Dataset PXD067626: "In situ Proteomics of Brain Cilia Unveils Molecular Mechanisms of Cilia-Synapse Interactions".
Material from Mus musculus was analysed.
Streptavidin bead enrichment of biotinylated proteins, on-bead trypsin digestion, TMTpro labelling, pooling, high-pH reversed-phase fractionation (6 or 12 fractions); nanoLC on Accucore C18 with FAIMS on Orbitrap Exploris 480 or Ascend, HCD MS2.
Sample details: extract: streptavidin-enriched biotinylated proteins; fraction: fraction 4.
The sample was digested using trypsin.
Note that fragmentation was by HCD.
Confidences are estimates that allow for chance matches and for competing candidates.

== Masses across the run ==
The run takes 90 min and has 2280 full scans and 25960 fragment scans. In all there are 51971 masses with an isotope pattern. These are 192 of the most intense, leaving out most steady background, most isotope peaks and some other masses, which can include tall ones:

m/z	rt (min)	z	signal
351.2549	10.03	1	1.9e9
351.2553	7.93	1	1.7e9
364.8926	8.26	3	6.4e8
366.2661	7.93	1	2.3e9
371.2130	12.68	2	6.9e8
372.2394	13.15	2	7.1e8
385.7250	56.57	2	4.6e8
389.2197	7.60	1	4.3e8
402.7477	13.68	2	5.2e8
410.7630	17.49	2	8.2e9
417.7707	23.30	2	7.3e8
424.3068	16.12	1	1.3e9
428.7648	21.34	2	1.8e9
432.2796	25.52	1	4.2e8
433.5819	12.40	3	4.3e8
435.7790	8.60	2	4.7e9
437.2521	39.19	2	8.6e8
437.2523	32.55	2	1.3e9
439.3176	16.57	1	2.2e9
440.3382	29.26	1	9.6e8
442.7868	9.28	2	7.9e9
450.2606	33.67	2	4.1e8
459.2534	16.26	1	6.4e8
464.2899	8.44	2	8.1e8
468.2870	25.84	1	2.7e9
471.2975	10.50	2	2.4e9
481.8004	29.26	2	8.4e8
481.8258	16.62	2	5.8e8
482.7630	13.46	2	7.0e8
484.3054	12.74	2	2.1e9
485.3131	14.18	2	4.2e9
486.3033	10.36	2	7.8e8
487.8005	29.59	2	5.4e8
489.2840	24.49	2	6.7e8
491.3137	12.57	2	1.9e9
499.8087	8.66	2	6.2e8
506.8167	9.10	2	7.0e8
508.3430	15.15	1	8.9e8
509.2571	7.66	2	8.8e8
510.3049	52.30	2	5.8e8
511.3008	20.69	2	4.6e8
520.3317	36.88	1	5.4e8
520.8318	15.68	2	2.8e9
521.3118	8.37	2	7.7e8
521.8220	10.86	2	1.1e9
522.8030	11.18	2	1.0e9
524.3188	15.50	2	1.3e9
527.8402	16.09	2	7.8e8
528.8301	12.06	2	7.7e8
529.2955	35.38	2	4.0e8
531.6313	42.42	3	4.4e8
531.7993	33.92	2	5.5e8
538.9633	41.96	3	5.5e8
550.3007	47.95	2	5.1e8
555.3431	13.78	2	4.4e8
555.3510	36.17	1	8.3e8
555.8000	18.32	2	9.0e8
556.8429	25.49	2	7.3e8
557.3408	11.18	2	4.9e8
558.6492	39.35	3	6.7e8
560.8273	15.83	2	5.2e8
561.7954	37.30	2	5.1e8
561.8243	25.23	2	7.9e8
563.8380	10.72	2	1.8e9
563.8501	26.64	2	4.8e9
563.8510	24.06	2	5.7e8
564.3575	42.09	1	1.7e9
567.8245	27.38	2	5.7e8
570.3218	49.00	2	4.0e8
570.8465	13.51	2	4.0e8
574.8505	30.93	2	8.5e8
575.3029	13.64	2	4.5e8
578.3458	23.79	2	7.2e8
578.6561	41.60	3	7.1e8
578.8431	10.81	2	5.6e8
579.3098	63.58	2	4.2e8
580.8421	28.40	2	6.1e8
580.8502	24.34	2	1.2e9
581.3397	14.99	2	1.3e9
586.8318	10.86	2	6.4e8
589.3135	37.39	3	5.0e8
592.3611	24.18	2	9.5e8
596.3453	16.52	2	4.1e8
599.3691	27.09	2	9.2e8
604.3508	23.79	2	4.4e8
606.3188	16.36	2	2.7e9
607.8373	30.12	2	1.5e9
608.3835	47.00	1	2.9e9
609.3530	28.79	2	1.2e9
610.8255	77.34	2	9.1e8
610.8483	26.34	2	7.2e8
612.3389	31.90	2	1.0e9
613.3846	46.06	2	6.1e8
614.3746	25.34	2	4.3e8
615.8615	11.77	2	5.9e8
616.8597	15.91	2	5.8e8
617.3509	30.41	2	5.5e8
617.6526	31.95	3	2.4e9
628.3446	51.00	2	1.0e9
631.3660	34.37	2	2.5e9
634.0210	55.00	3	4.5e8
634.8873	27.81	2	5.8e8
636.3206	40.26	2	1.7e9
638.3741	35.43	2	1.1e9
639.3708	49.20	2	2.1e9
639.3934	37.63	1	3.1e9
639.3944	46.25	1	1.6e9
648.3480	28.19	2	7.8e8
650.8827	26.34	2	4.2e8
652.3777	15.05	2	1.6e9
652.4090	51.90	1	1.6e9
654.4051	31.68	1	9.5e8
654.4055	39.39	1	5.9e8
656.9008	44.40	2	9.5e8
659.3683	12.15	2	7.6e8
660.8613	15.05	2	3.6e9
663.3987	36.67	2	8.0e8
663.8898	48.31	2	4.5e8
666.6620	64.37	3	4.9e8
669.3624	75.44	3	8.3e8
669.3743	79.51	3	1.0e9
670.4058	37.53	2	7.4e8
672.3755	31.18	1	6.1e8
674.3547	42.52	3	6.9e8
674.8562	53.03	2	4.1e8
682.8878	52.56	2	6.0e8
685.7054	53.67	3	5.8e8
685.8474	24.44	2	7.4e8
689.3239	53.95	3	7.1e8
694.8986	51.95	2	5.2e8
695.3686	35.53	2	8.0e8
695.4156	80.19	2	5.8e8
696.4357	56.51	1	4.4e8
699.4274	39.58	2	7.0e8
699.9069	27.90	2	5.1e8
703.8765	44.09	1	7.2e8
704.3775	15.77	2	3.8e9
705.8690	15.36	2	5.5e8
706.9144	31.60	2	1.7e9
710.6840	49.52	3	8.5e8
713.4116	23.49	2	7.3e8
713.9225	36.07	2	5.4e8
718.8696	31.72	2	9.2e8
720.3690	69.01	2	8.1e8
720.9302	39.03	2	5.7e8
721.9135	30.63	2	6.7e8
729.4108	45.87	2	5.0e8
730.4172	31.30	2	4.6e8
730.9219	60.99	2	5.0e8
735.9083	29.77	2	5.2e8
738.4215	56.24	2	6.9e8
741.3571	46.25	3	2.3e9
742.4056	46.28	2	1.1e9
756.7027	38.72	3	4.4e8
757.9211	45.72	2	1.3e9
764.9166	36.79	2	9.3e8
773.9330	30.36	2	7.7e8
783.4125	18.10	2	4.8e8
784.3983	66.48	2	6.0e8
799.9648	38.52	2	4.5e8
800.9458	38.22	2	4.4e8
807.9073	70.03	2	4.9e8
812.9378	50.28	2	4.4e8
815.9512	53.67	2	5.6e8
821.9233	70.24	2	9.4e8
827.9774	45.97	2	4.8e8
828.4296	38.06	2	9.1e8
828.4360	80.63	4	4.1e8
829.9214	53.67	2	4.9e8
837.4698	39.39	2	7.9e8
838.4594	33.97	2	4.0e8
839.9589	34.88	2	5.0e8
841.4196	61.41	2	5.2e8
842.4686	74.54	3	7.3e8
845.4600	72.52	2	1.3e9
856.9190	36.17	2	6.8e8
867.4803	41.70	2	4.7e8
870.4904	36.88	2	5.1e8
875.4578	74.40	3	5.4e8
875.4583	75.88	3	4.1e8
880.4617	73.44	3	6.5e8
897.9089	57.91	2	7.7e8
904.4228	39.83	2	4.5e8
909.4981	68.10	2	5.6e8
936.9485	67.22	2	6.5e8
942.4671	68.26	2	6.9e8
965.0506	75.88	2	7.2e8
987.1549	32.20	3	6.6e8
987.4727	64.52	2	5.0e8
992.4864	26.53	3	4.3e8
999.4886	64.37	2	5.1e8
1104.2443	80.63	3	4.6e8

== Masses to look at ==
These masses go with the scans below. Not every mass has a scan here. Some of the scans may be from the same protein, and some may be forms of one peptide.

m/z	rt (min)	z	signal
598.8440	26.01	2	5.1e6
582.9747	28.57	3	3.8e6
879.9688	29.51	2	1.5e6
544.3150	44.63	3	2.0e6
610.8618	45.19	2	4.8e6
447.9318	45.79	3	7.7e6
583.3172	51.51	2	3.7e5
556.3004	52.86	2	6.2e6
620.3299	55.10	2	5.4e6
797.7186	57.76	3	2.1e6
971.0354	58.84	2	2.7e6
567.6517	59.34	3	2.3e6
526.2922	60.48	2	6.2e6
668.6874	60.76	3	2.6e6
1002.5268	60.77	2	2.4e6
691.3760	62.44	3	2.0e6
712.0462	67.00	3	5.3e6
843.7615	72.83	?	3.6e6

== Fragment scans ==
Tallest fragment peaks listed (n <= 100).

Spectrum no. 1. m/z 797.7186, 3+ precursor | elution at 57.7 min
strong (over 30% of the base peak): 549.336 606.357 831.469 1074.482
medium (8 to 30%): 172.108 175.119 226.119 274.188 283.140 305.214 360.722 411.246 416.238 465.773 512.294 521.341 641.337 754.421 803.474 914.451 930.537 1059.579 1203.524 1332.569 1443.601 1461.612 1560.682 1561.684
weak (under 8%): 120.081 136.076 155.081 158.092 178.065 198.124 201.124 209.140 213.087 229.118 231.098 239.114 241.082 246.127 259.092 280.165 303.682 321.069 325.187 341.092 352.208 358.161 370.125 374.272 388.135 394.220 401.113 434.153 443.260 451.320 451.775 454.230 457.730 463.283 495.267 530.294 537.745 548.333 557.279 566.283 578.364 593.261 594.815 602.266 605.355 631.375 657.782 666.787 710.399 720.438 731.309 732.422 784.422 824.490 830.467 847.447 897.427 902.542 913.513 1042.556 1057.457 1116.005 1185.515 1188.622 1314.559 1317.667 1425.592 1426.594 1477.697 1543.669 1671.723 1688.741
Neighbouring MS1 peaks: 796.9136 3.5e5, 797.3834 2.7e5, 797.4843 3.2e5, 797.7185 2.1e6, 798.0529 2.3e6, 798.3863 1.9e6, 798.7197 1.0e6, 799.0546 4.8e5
Annotated peaks: 120.081 -> imm. F | 155.081 -> internal-GP | 158.092 -> y1-NH3 | 175.119 -> y1 | 198.124 -> internal-PQ-CO | 201.124 -> internal-VE-CO | 213.087 -> internal-ET-H2O | 226.119 -> internal-PQ | 229.118 -> internal-VE | 231.098 -> internal-ET | 239.114 -> internal-TH | 241.082 -> internal-EE-H2O | 259.092 -> internal-EE | 274.188 -> y2 | 283.140 -> internal-GPQ | 305.214 -> tag ion | 321.069 -> internal-C[Carbamidomethyl]C[Carbamidomethyl] | 325.187 -> internal-PQV | 358.161 -> internal-VEE | 370.125 -> internal-EEE-H2O | 374.272 -> a1 | 388.135 -> internal-EEE | 394.220 -> y3-NH3 | 411.246 -> y3 | 434.153 -> internal-C[Carbamidomethyl]C[Carbamidomethyl]L | 454.230 -> internal-PQVE | 457.730 -> y7(2+) | 495.267 -> y4-NH3 | 512.294 -> y4 | 521.341 -> a2 | 537.745 -> y8(2+) | 549.336 -> b2 | 578.364 -> a3 | 593.261 -> y9-H2O(2+) | 602.266 -> y9(2+) | 606.357 -> b3 | 641.337 -> y5 | 657.782 -> y10-H2O(2+) | 666.787 -> y10(2+) | 731.309 -> y11(2+) | 754.421 -> y6 | 803.474 -> a5 | 831.469 -> b5 | 897.427 -> y7-NH3 | 902.542 -> a6 | 913.513 -> b6-NH3 | 914.451 -> y7 | 930.537 -> b6 | 1042.556 -> b7-NH3 | 1057.457 -> y8-NH3 | 1059.579 -> b7 | 1074.482 -> y8 | 1185.515 -> y9-H2O | 1188.622 -> b8 | 1203.524 -> y9 | 1314.559 -> y10-H2O | 1317.667 -> b9 | 1332.569 -> y10 | 1443.601 -> y11-H2O | 1461.612 -> y11 | 1477.697 -> b10 | 1560.682 -> y12 | 1561.684 -> y12+i | 1671.723 -> y13-NH3 | 1688.741 -> y13
Candidate: [TMTpro]-PFGPQVEEEC[Carbamidomethyl]C[Carbamidomethyl]LETHVR
Conf.: 0.99
Protein: Protein-arginine deiminase type-2 (Padi2, Q08642)

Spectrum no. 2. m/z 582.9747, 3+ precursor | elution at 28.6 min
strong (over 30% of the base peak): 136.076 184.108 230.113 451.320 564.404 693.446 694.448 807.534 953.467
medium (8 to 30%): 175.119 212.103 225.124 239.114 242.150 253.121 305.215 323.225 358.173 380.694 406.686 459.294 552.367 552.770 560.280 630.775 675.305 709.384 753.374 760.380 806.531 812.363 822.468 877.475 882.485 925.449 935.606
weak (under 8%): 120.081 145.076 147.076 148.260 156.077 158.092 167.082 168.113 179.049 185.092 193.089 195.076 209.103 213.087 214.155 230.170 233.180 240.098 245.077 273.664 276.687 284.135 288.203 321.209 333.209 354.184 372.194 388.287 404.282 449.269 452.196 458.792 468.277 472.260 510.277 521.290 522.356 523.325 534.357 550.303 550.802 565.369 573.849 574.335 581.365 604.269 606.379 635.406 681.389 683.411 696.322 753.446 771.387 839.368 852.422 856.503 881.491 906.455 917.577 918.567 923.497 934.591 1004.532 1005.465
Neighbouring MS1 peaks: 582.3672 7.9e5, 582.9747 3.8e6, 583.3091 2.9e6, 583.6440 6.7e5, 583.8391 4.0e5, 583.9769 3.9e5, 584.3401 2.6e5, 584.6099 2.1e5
Annotated peaks: 136.076 -> imm. Y | 158.092 -> y1-NH3 | 175.119 -> y1 | 305.215 -> tag ion | 406.686 -> y7(2+) | 449.269 -> b2 | 604.269 -> y5 | 675.305 -> y6 | 681.389 -> a4 | 709.384 -> b4 | 812.363 -> y7 | 822.468 -> b5 | 925.449 -> y8
Candidate: [TMTpro]-GSPYIIHAEGNER
Conf.: 0.90
Protein: Malonate--CoA ligase ACSF3, mitochondrial (Acsf3, Q3URE1)

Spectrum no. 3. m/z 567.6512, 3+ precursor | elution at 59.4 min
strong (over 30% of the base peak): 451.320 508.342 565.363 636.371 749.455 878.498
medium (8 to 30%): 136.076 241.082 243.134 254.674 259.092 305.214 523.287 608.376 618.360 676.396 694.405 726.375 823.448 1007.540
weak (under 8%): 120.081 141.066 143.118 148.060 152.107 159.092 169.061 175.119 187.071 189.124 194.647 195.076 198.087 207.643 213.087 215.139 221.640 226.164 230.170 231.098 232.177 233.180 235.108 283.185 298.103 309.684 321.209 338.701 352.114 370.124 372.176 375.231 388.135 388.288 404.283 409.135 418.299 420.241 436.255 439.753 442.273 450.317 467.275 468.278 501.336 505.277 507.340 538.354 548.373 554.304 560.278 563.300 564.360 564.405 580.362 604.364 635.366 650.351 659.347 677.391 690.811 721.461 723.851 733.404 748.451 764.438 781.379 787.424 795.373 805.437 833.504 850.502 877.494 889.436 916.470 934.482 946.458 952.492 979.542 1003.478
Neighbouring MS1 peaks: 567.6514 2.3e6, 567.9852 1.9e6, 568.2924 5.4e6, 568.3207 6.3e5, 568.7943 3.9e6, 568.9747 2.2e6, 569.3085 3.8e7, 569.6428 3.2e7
Annotated peaks: 169.061 -> internal-EG-H2O | 187.071 -> internal-EG | 215.139 -> internal-IE-CO | 226.164 -> y1(2+) | 231.098 -> internal-EE-CO | 241.082 -> internal-EE-H2O | 243.134 -> internal-IE | 254.674 -> y2(2+) | 259.092 -> internal-EE | 283.185 -> y3(2+) | 305.214 -> tag ion | 338.701 -> y4-H2O(2+) | 370.124 -> internal-EEE-H2O | 372.176 -> internal-IEE | 388.135 -> internal-EEE | 436.255 -> b1 | 451.320 -> y1 | 505.277 -> b2-H2O | 508.342 -> y2 | 523.287 -> b2 | 565.363 -> y3 | 608.376 -> a3 | 618.360 -> b3-H2O | 636.371 -> b3 | 676.396 -> y4-H2O | 694.405 -> y4 | 721.461 -> a4 | 749.455 -> b4 | 805.437 -> y5-H2O | 823.448 -> y5 | 850.502 -> a5 | 878.498 -> b5 | 934.482 -> y6-H2O | 952.492 -> y6 | 979.542 -> a6 | 1007.540 -> b6
Candidate: [TMTpro]-MSLIEEEGGK[TMTpro]
Conf.: 0.99
Protein: Glycogen phosphorylase, liver form (Pygl, Q9ET01)

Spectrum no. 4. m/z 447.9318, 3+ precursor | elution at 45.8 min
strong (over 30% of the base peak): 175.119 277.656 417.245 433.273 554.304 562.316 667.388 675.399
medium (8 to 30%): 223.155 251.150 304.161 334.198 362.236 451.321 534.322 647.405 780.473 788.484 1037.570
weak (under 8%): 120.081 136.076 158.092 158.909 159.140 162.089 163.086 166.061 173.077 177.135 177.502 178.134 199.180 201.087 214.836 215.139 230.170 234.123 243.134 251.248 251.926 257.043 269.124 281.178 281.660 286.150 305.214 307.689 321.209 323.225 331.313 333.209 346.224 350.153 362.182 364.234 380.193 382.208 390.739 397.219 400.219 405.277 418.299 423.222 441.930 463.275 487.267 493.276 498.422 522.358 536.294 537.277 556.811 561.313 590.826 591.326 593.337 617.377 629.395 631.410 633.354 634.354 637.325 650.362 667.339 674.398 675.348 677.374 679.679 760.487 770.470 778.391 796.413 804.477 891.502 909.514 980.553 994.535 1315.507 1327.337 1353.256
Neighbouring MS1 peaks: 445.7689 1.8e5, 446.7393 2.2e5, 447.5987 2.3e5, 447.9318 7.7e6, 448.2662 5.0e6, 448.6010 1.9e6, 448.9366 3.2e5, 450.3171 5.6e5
Annotated peaks: 158.092 -> y1-NH3 | 175.119 -> y1 | 201.087 -> internal-AE | 215.139 -> internal-EL-CO | 223.155 -> internal-LH-CO | 243.134 -> internal-EL | 251.150 -> internal-LH | 277.656 -> y4(2+) | 286.150 -> y2-H2O | 304.161 -> y2 | 305.214 -> tag ion | 334.198 -> y5(2+) | 362.182 -> internal-HLE-H2O | 362.236 -> b1 | 364.234 -> internal-LLH | 380.193 -> internal-HLE | 390.739 -> y6(2+) | 400.219 -> y3-NH3 | 405.277 -> a2 | 417.245 -> y3 | 433.273 -> b2 | 441.930 -> p-H2O(3+) | 463.275 -> b6(2+) | 493.276 -> internal-ELLH | 534.322 -> a3 | 536.294 -> y4-H2O | 537.277 -> y4-NH3 | 554.304 -> y4 | 562.316 -> b3 | 647.405 -> a4 | 650.362 -> y5-NH3 | 667.388 -> y5 | 675.399 -> b4 | 760.487 -> a5 | 770.470 -> b5-H2O | 780.473 -> y6 | 788.484 -> b5 | 891.502 -> y7-H2O | 909.514 -> y7 | 980.553 -> y8
Candidate: [TMTpro]-GAELLHLER
Conf.: 0.99
Protein: Diacylglycerol kinase eta (Dgkh, D3YXJ0)

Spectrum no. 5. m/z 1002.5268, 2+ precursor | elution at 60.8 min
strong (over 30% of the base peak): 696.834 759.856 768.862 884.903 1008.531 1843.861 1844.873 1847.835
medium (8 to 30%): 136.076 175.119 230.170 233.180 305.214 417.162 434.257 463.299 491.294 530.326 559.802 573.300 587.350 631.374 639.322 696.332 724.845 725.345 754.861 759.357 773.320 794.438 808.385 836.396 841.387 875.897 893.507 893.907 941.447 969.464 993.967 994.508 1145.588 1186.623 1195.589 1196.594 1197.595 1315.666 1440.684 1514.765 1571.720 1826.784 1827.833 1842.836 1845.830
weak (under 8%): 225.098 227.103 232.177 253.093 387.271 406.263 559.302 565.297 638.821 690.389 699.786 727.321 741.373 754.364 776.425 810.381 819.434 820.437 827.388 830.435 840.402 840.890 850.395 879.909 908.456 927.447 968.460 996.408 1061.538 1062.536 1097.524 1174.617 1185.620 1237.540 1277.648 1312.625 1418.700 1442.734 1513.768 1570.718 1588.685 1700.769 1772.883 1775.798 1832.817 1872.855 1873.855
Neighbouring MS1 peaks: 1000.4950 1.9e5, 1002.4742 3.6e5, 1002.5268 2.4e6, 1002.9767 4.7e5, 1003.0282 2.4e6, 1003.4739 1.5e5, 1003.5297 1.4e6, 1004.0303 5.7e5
Annotated peaks: 175.119 -> y1 | 305.214 -> tag ion | 387.271 -> y3 | 463.299 -> a1 | 491.294 -> b1 | 587.350 -> y5 | 690.389 -> b3 | 819.434 -> b4 | 830.435 -> y7 | 1061.538 -> b6 | 1062.536 -> b6+i | 1174.617 -> b7 | 1185.620 -> y10 | 1442.734 -> y12 | 1513.768 -> y13
Candidate: [TMTpro]-WAQENQIQDAELVR
Conf.: 0.90
Protein: Ryanodine receptor 3 (Ryr3, A2AGL3)

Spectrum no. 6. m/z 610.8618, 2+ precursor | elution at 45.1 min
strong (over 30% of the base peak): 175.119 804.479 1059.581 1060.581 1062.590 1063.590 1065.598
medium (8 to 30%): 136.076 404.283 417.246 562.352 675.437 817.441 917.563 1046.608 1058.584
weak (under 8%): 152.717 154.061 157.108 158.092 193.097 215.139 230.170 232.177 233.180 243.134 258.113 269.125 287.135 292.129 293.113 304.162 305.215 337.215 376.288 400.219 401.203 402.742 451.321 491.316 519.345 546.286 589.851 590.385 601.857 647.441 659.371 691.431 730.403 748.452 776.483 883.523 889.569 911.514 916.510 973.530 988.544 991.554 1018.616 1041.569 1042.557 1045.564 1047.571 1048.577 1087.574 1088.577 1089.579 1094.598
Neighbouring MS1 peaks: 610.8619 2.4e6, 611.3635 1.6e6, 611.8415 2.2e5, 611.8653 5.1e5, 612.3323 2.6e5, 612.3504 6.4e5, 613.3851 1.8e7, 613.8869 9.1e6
Annotated peaks: 157.108 -> y1-H2O | 158.092 -> y1-NH3 | 175.119 -> y1 | 287.135 -> y2-NH3 | 304.162 -> y2 | 305.215 -> tag ion | 376.288 -> a1 | 400.219 -> y3-NH3 | 401.203 -> internal-SALE | 404.283 -> b1 | 417.246 -> y3 | 491.316 -> b2 | 546.286 -> y4 | 562.352 -> b3 | 601.857 -> p-H2O(2+) | 647.441 -> a4 | 659.371 -> y5 | 675.437 -> b4 | 730.403 -> y6 | 776.483 -> a5 | 804.479 -> b5 | 817.441 -> y7 | 889.569 -> a6 | 917.563 -> b6 | 1018.616 -> a7 | 1046.608 -> b7
Candidate: [TMTpro]-VSALEIER
Conf.: 0.99
Protein: Malonate--CoA ligase ACSF3, mitochondrial (Acsf3, Q3URE1)

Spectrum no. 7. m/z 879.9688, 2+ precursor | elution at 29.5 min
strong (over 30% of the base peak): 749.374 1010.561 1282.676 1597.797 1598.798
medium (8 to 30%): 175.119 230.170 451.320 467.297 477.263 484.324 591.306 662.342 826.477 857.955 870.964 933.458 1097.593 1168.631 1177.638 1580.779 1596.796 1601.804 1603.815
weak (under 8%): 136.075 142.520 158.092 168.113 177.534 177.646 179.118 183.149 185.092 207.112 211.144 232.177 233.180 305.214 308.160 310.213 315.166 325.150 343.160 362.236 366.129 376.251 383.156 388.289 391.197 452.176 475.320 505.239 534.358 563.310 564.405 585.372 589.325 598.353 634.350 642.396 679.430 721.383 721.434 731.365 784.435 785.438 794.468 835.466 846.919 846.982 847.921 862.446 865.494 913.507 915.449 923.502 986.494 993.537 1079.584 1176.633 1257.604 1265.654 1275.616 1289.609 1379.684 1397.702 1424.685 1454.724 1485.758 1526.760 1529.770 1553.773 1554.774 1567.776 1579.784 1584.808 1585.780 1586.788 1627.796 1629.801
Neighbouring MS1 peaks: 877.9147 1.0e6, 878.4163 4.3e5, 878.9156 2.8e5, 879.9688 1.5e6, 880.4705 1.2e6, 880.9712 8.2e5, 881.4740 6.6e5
Annotated peaks: 158.092 -> y1-NH3 | 175.119 -> y1 | 183.149 -> internal-PL-CO | 185.092 -> internal-SP | 211.144 -> internal-PL | 305.214 -> tag ion | 310.213 -> internal-PLV | 343.160 -> internal-ASPS | 362.236 -> b1 | 467.297 -> y4-NH3 | 477.263 -> b2 | 484.324 -> y4 | 563.310 -> a3 | 585.372 -> y5 | 591.306 -> b3 | 634.350 -> a4 | 642.396 -> y6 | 662.342 -> b4 | 721.383 -> a5 | 731.365 -> b5-H2O | 749.374 -> b5 | 826.477 -> y8 | 870.964 -> p-H2O(2+) | 913.507 -> y9 | 915.449 -> b7-H2O | 933.458 -> b7 | 993.537 -> y10-NH3 | 1010.561 -> y10 | 1079.584 -> y11-H2O | 1097.593 -> y11 | 1168.631 -> y12 | 1257.604 -> b11-H2O | 1265.654 -> y13-NH3 | 1275.616 -> b11 | 1282.676 -> y13 | 1379.684 -> y14-H2O | 1397.702 -> y14 | 1485.758 -> b13 | 1584.808 -> b14
Candidate: [TMTpro]-GDNASPSPSGTPLVR
Conf.: 0.99
Protein: Superkiller complex protein 2 (Skic2, Q6NZR5)

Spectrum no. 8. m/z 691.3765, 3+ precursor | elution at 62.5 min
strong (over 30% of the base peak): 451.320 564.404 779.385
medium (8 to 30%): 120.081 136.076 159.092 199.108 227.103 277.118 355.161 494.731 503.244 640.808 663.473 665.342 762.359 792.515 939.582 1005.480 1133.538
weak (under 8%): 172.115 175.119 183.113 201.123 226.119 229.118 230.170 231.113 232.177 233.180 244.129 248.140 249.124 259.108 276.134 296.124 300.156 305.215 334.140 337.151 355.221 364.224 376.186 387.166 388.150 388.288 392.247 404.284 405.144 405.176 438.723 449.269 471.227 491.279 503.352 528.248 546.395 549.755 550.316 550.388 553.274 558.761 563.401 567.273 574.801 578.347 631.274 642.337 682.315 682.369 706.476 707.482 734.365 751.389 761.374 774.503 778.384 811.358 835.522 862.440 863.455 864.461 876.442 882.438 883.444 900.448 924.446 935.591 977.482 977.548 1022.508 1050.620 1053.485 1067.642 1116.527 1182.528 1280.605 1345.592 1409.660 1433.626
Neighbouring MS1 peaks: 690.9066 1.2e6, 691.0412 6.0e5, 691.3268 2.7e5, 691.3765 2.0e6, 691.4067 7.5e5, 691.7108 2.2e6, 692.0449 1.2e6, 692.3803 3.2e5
Annotated peaks: 120.081 -> imm. F | 199.108 -> internal-PE-CO | 201.123 -> internal-EV-CO | 227.103 -> internal-PE | 229.118 -> internal-EV | 248.140 -> internal-QF-CO | 249.124 -> internal-FE-CO | 259.108 -> internal-FE-H2O | 276.134 -> internal-QF | 277.118 -> internal-FE | 305.215 -> tag ion | 337.151 -> internal-PEQ-H2O | 355.161 -> internal-PEQ | 376.186 -> internal-FEV | 387.166 -> internal-EQF-H2O | 392.247 -> b1 | 405.176 -> internal-EQF | 449.269 -> b2 | 451.320 -> y1 | 546.395 -> y2-H2O | 550.316 -> b3 | 564.404 -> y2 | 631.274 -> internal-PEQFE | 663.473 -> y3 | 665.342 -> b4 | 751.389 -> a5 | 761.374 -> b5-H2O | 762.359 -> b5-NH3 | 774.503 -> y4-H2O | 779.385 -> b5 | 792.515 -> y4 | 876.442 -> b6 | 939.582 -> y5 | 977.482 -> a7 | 1005.480 -> b7 | 1050.620 -> y6-NH3 | 1067.642 -> y6 | 1133.538 -> b8 | 1280.605 -> b9 | 1409.660 -> b10
Candidate: [TMTpro]-SGTDNPEQFEVLK[TMTpro]
Conf.: 0.99
Protein: Brefeldin A-inhibited guanine nucleotide-exchange protein 1 (Arfgef1, G3X9K3)

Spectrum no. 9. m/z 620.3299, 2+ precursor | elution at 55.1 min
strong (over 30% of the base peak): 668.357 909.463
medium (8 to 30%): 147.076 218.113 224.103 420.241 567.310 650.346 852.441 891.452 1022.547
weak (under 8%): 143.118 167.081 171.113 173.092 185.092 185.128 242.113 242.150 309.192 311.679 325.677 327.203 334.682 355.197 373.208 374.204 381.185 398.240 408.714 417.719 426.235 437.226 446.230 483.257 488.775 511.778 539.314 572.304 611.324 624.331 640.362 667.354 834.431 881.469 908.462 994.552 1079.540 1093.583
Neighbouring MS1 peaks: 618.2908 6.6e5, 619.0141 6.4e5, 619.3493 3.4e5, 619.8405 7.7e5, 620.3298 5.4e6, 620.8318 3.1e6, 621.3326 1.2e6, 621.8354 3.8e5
Annotated peaks: 143.118 -> internal-GI-CO | 147.076 -> y2 | 167.081 -> internal-PS-H2O | 171.113 -> internal-GI | 185.092 -> internal-PS | 185.128 -> internal-IA | 218.113 -> y3 | 224.103 -> internal-PSG-H2O | 242.113 -> internal-PSG | 242.150 -> internal-GIA | 355.197 -> internal-PSGI | 420.241 -> b1 | 426.235 -> internal-PSGIA | 483.257 -> internal-PSGIAG | 539.314 -> a2 | 567.310 -> b2 | 572.304 -> y7 | 611.324 -> p-H2O(2+) | 640.362 -> a3 | 650.346 -> b3-H2O | 668.357 -> b3 | 834.431 -> b5-H2O | 852.441 -> b5 | 881.469 -> a6 | 891.452 -> b6-H2O | 909.463 -> b6 | 994.552 -> a7 | 1022.547 -> b7 | 1093.583 -> b8
Candidate: [TMTpro]-DFTPSGIAGA
Conf.: 0.99
Protein: ATP synthase F(0) complex subunit f, mitochondrial (Atp5mf, P56135)

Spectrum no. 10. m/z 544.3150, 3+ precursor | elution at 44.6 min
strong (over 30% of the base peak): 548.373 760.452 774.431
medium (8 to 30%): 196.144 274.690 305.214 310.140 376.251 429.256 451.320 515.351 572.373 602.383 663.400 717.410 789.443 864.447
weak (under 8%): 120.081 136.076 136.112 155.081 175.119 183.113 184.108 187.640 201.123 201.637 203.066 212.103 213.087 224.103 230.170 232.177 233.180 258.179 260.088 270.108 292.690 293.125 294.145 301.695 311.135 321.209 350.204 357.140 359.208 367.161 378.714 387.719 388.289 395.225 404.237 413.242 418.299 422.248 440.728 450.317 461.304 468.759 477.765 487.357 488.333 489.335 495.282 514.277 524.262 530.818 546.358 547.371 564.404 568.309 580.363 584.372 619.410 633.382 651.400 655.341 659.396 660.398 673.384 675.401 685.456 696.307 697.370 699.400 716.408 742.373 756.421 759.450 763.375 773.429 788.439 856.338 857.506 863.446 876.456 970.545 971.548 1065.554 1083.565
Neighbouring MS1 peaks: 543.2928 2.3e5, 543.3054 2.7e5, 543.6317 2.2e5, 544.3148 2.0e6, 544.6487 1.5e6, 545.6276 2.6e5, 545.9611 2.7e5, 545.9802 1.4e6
Annotated peaks: 155.081 -> internal-GP | 183.113 -> internal-LS-H2O | 201.123 -> internal-LS | 203.066 -> internal-SD | 213.087 -> internal-PD | 260.088 -> internal-SDG | 270.108 -> internal-DGP | 274.690 -> y2(2+) | 305.214 -> tag ion | 310.140 -> internal-PPD | 357.140 -> internal-SDGP | 367.161 -> internal-DGPP | 429.256 -> y5(2+) | 451.320 -> y1 | 487.357 -> a2 | 515.351 -> b2 | 548.373 -> y2 | 584.372 -> b3-H2O | 602.383 -> b3 | 663.400 -> y3 | 699.400 -> b4-H2O | 717.410 -> b4 | 756.421 -> b5-H2O | 760.452 -> y4 | 774.431 -> b5 | 857.506 -> y5 | 1065.554 -> b8-H2O | 1083.565 -> b8
Candidate: [TMTpro]-PLSDGPPDPK[TMTpro]
Conf.: 0.99
Protein: Brefeldin A-inhibited guanine nucleotide-exchange protein 1 (Arfgef1, G3X9K3)

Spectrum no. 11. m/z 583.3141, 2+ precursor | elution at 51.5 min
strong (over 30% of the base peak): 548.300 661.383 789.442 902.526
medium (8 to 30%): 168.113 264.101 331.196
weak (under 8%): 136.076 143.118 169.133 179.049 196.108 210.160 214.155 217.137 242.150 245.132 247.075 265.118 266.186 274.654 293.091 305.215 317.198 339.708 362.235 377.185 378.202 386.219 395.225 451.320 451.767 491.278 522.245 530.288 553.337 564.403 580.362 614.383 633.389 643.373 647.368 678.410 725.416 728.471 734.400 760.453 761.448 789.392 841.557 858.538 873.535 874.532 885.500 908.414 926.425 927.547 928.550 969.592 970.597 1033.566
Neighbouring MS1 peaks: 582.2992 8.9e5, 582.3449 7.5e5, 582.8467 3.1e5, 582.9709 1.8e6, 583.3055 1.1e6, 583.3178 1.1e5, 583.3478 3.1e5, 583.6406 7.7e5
Annotated peaks: 214.155 -> internal-LQ-CO | 217.137 -> internal-LM-CO | 242.150 -> internal-LQ | 245.132 -> internal-LM | 247.075 -> y2-NH3 | 264.101 -> y2 | 305.215 -> tag ion | 362.235 -> b1 | 377.185 -> y3 | 491.278 -> b2 | 530.288 -> b3-H2O | 548.300 -> b3 | 633.389 -> a4 | 643.373 -> b4-H2O | 661.383 -> b4 | 761.448 -> a5 | 789.442 -> b5 | 874.532 -> a6 | 885.500 -> b6-NH3 | 902.526 -> b6 | 1033.566 -> b7
Candidate: [TMTpro]-GEGLQLMN
Conf.: 0.99
Protein: Beta-catenin-like protein 1 (Ctnnbl1, Q9CWL8)

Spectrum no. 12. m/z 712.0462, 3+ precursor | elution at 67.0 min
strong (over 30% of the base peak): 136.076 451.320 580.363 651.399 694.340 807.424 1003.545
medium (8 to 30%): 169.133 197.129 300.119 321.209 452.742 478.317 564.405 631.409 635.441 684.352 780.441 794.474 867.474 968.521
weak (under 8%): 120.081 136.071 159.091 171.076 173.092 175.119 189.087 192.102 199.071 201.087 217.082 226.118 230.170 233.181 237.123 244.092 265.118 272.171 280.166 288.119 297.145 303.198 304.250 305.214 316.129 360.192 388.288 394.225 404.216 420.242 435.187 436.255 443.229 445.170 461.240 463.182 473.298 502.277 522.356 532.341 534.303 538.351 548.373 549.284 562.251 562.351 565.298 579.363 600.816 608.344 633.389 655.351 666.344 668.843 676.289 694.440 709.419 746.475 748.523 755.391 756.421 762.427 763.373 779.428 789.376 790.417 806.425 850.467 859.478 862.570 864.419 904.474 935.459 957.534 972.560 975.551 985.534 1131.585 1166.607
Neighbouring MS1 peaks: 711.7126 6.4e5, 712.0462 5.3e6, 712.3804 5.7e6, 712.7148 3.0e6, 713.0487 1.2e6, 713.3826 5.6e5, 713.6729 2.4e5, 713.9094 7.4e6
Annotated peaks: 136.076 -> imm. Y | 169.133 -> internal-PV-CO | 171.076 -> internal-TS-H2O | 173.092 -> internal-EA-CO | 189.087 -> internal-TS | 197.129 -> internal-PV | 199.071 -> internal-SE-H2O | 201.087 -> internal-EA | 217.082 -> internal-SE | 237.123 -> internal-YT-CO | 265.118 -> internal-YT | 288.119 -> internal-SEA | 305.214 -> tag ion | 360.192 -> internal-PVY | 436.255 -> b1 | 451.320 -> y1 | 461.240 -> internal-PVYT | 562.351 -> y2-H2O | 565.298 -> b2 | 580.363 -> y2 | 633.389 -> y3-H2O | 651.399 -> y3 | 655.351 -> y9-H2O(2+) | 666.344 -> a3 | 694.340 -> b3 | 762.427 -> y4-H2O | 779.428 -> a4 | 780.441 -> y4 | 807.424 -> b4 | 867.474 -> y5 | 904.474 -> b5 | 968.521 -> y6 | 975.551 -> a6 | 985.534 -> b6-H2O | 1003.545 -> b6 | 1131.585 -> y7 | 1166.607 -> b7
Candidate: [TMTpro]-MEELPVYTSEAEK[TMTpro]
Conf.: 0.99
Protein: Cilia- and flagella-associated protein 36 (Cfap36, Q8C6E0)

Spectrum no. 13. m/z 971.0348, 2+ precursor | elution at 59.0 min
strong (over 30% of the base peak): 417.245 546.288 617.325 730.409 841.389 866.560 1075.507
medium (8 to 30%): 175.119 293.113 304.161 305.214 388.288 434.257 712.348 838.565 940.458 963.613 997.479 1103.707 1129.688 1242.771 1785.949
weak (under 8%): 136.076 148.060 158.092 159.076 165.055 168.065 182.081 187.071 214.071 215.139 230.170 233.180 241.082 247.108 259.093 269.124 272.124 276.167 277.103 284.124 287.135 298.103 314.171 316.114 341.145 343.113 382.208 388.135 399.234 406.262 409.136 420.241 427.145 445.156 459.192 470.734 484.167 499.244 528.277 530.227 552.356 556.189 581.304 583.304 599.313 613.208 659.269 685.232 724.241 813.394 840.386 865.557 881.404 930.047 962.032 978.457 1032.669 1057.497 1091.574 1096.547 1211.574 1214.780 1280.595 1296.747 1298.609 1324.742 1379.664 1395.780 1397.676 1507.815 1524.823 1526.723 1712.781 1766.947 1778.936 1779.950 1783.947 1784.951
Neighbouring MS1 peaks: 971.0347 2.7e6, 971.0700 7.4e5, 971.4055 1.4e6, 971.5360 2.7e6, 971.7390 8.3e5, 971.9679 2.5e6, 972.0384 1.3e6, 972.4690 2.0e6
Annotated peaks: 158.092 -> y1-NH3 | 175.119 -> y1 | 287.135 -> y2-NH3 | 304.161 -> y2 | 305.214 -> tag ion | 314.171 -> internal-LAE | 399.234 -> y3-H2O | 406.262 -> a1 | 417.245 -> y3 | 434.257 -> b1 | 459.192 -> internal-PPC[Trioxidation]L | 528.277 -> y4-H2O | 530.227 -> internal-PPC[Trioxidation]LA | 546.288 -> y4 | 599.313 -> y5-H2O | 617.325 -> y5 | 659.269 -> internal-PPC[Trioxidation]LAE | 730.409 -> y6 | 838.565 -> a2 | 866.560 -> b2 | 881.404 -> y7 | 962.032 -> p-H2O(2+) | 963.613 -> b3 | 978.457 -> y8 | 1057.497 -> y9-H2O | 1075.507 -> y9 | 1296.747 -> a6 | 1324.742 -> b6 | 1395.780 -> b7 | 1507.815 -> y10 | 1524.823 -> b8 | 1766.947 -> b10
Candidate: [TMTpro]-EK[TMTpro]PPC[Trioxidation]LAELER
Conf.: 0.90
Protein: Testican-2 (Spock2, Q9ER58)

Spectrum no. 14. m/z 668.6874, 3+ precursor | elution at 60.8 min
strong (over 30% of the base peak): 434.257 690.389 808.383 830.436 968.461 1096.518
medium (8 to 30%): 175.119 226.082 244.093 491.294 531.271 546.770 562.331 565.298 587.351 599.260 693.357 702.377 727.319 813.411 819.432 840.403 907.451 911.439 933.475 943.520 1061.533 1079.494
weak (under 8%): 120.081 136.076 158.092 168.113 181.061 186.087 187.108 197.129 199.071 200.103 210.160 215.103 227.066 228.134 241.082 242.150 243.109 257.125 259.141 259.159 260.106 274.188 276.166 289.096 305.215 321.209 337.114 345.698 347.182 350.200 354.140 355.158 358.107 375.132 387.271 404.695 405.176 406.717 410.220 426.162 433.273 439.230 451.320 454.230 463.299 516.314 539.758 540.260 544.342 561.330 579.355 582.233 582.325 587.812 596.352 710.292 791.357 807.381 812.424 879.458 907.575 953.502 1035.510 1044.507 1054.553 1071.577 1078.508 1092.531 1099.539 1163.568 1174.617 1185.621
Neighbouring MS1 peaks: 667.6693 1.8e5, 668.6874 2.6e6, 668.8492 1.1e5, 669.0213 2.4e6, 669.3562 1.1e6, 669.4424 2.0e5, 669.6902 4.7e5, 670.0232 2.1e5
The same neutral mass as scan 5, in a different charge state and at about the same time. Recurring here: that scan's b4, b6, b7, y1, y3, y5, y7 and y10.
Annotated peaks: 158.092 -> y1-NH3 | 175.119 -> y1 | 274.188 -> y2 | 305.215 -> tag ion | 387.271 -> y3 | 406.717 -> y7-H2O(2+) | 463.299 -> a1 | 491.294 -> b1 | 516.314 -> y4 | 562.331 -> b2 | 587.351 -> y5 | 690.389 -> b3 | 702.377 -> y6 | 812.424 -> y7-H2O | 813.411 -> y7-NH3 | 819.432 -> b4 | 830.436 -> y7 | 933.475 -> b5 | 943.520 -> y8 | 1044.507 -> b6-NH3 | 1054.553 -> y9-NH3 | 1061.533 -> b6 | 1071.577 -> y9 | 1174.617 -> b7 | 1185.621 -> y10
Candidate: [TMTpro]-WAQENQIQDAELVR
Conf.: 0.99
Protein: Ryanodine receptor 3 (Ryr3, A2AGL3)

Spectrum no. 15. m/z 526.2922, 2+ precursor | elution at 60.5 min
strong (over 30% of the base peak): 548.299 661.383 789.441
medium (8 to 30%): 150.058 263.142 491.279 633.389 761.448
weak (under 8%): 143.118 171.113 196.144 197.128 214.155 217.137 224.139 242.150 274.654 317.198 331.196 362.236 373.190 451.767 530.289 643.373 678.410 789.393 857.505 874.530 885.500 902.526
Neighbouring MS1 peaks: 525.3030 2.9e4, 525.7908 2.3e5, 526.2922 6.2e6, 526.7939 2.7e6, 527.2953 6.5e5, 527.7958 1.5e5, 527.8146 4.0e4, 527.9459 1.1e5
Compared with scan 11, the neutral mass is about 114.04 Da lighter. The peaks in common include that scan's b1, b2, b3, b4, b5 and b6. Moved by the same mass: that scan's y2 to 150.058 (y1 here), y3 to 263.142 (y2 here).
Annotated peaks: 143.118 -> internal-GL-CO | 150.058 -> y1 | 171.113 -> internal-GL | 214.155 -> internal-LQ-CO | 242.150 -> internal-LQ | 263.142 -> y2 | 362.236 -> b1 | 373.190 -> y3-H2O | 491.279 -> b2 | 530.289 -> b3-H2O | 548.299 -> b3 | 633.389 -> a4 | 643.373 -> b4-H2O | 661.383 -> b4 | 761.448 -> a5 | 789.441 -> b5 | 874.530 -> a6 | 885.500 -> b6-NH3 | 902.526 -> b6
Candidate: [TMTpro]-GEGLQLM
Conf.: 0.99
Protein: Beta-catenin-like protein 1 (Ctnnbl1, Q9CWL8)

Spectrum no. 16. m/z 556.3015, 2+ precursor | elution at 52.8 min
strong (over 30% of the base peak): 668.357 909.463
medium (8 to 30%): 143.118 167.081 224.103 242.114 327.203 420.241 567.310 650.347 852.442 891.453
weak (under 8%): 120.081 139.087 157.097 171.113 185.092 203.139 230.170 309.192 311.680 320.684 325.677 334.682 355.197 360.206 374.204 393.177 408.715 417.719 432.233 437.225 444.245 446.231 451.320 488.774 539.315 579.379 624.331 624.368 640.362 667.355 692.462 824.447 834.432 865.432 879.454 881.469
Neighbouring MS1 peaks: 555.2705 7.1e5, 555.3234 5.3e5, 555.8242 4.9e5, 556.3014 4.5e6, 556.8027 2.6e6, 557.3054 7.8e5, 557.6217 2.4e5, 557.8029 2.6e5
Relative to scan 9, the neutral mass is about 128.06 Da lighter. Shared peaks include that scan's b1, b2, b3, b5 and b6. Moved by the same mass: scan 9's y7 to 444.245 (y5 here).
Annotated peaks: 120.081 -> imm. F | 143.118 -> internal-GI-CO | 157.097 -> internal-PS-CO | 167.081 -> internal-PS-H2O | 171.113 -> internal-GI | 185.092 -> internal-PS | 203.139 -> y2 | 224.103 -> internal-PSG-H2O | 242.114 -> internal-PSG | 355.197 -> internal-PSGI | 420.241 -> b1 | 444.245 -> y5 | 539.315 -> a2 | 567.310 -> b2 | 640.362 -> a3 | 650.347 -> b3-H2O | 668.357 -> b3 | 824.447 -> a5 | 834.432 -> b5-H2O | 852.442 -> b5 | 881.469 -> a6 | 891.453 -> b6-H2O | 909.463 -> b6
Candidate: [TMTpro]-DFTPSGIA
Conf.: 0.95
Protein: ATP synthase F(0) complex subunit f, mitochondrial (Atp5mf, P56135)

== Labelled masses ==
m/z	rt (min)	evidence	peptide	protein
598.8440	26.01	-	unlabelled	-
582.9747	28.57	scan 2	[TMTpro]-GSPYIIHAEGNER	Acsf3
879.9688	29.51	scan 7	[TMTpro]-GDNASPSPSGTPLVR	Skic2
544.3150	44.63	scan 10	[TMTpro]-PLSDGPPDPK[TMTpro]	Arfgef1
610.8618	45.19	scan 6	[TMTpro]-VSALEIER	Acsf3
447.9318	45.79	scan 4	[TMTpro]-GAELLHLER	Dgkh
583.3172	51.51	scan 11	[TMTpro]-GEGLQLMN	Ctnnbl1
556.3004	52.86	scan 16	[TMTpro]-DFTPSGIA	Atp5mf
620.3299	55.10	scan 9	[TMTpro]-DFTPSGIAGA	Atp5mf
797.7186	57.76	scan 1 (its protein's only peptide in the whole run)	[TMTpro]-PFGPQVEEEC[Carbamidomethyl]C[Carbamidomethyl]LETHVR	Padi2 (rests on one peptide)
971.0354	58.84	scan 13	[TMTpro]-EK[TMTpro]PPC[Trioxidation]LAELER	Spock2
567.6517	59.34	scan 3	[TMTpro]-MSLIEEEGGK[TMTpro]	Pygl
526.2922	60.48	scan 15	[TMTpro]-GEGLQLM	Ctnnbl1
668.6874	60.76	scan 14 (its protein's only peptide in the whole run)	[TMTpro]-WAQENQIQDAELVR	Ryr3 (rests on one peptide)
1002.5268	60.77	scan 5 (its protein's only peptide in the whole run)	[TMTpro]-WAQENQIQDAELVR	Ryr3 (rests on one peptide)
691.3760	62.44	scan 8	[TMTpro]-SGTDNPEQFEVLK[TMTpro]	Arfgef1
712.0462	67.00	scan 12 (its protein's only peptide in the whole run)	[TMTpro]-MEELPVYTSEAEK[TMTpro]	Cfap36 (rests on one peptide)
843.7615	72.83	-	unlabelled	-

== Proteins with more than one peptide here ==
- Scans 2 and 6: 2 peptides of Malonate--CoA ligase ACSF3, mitochondrial (Acsf3, Q3URE1). These scans cover residues 396-408 and 482-489 of its 583 residues.
- Scans 8 and 10: 2 peptides of Brefeldin A-inhibited guanine nucleotide-exchange protein 1 (Arfgef1, G3X9K3). These scans cover residues 434-443 and 681-693 of its 1846 residues.
- Scans 9 and 16: 2 peptides of ATP synthase F(0) complex subunit f, mitochondrial (Atp5mf, P56135). These scans cover residues 28-37 of its 88 residues.
- Scans 11 and 15: 2 peptides of Beta-catenin-like protein 1 (Ctnnbl1, Q9CWL8). These scans cover residues 333-340 of its 563 residues.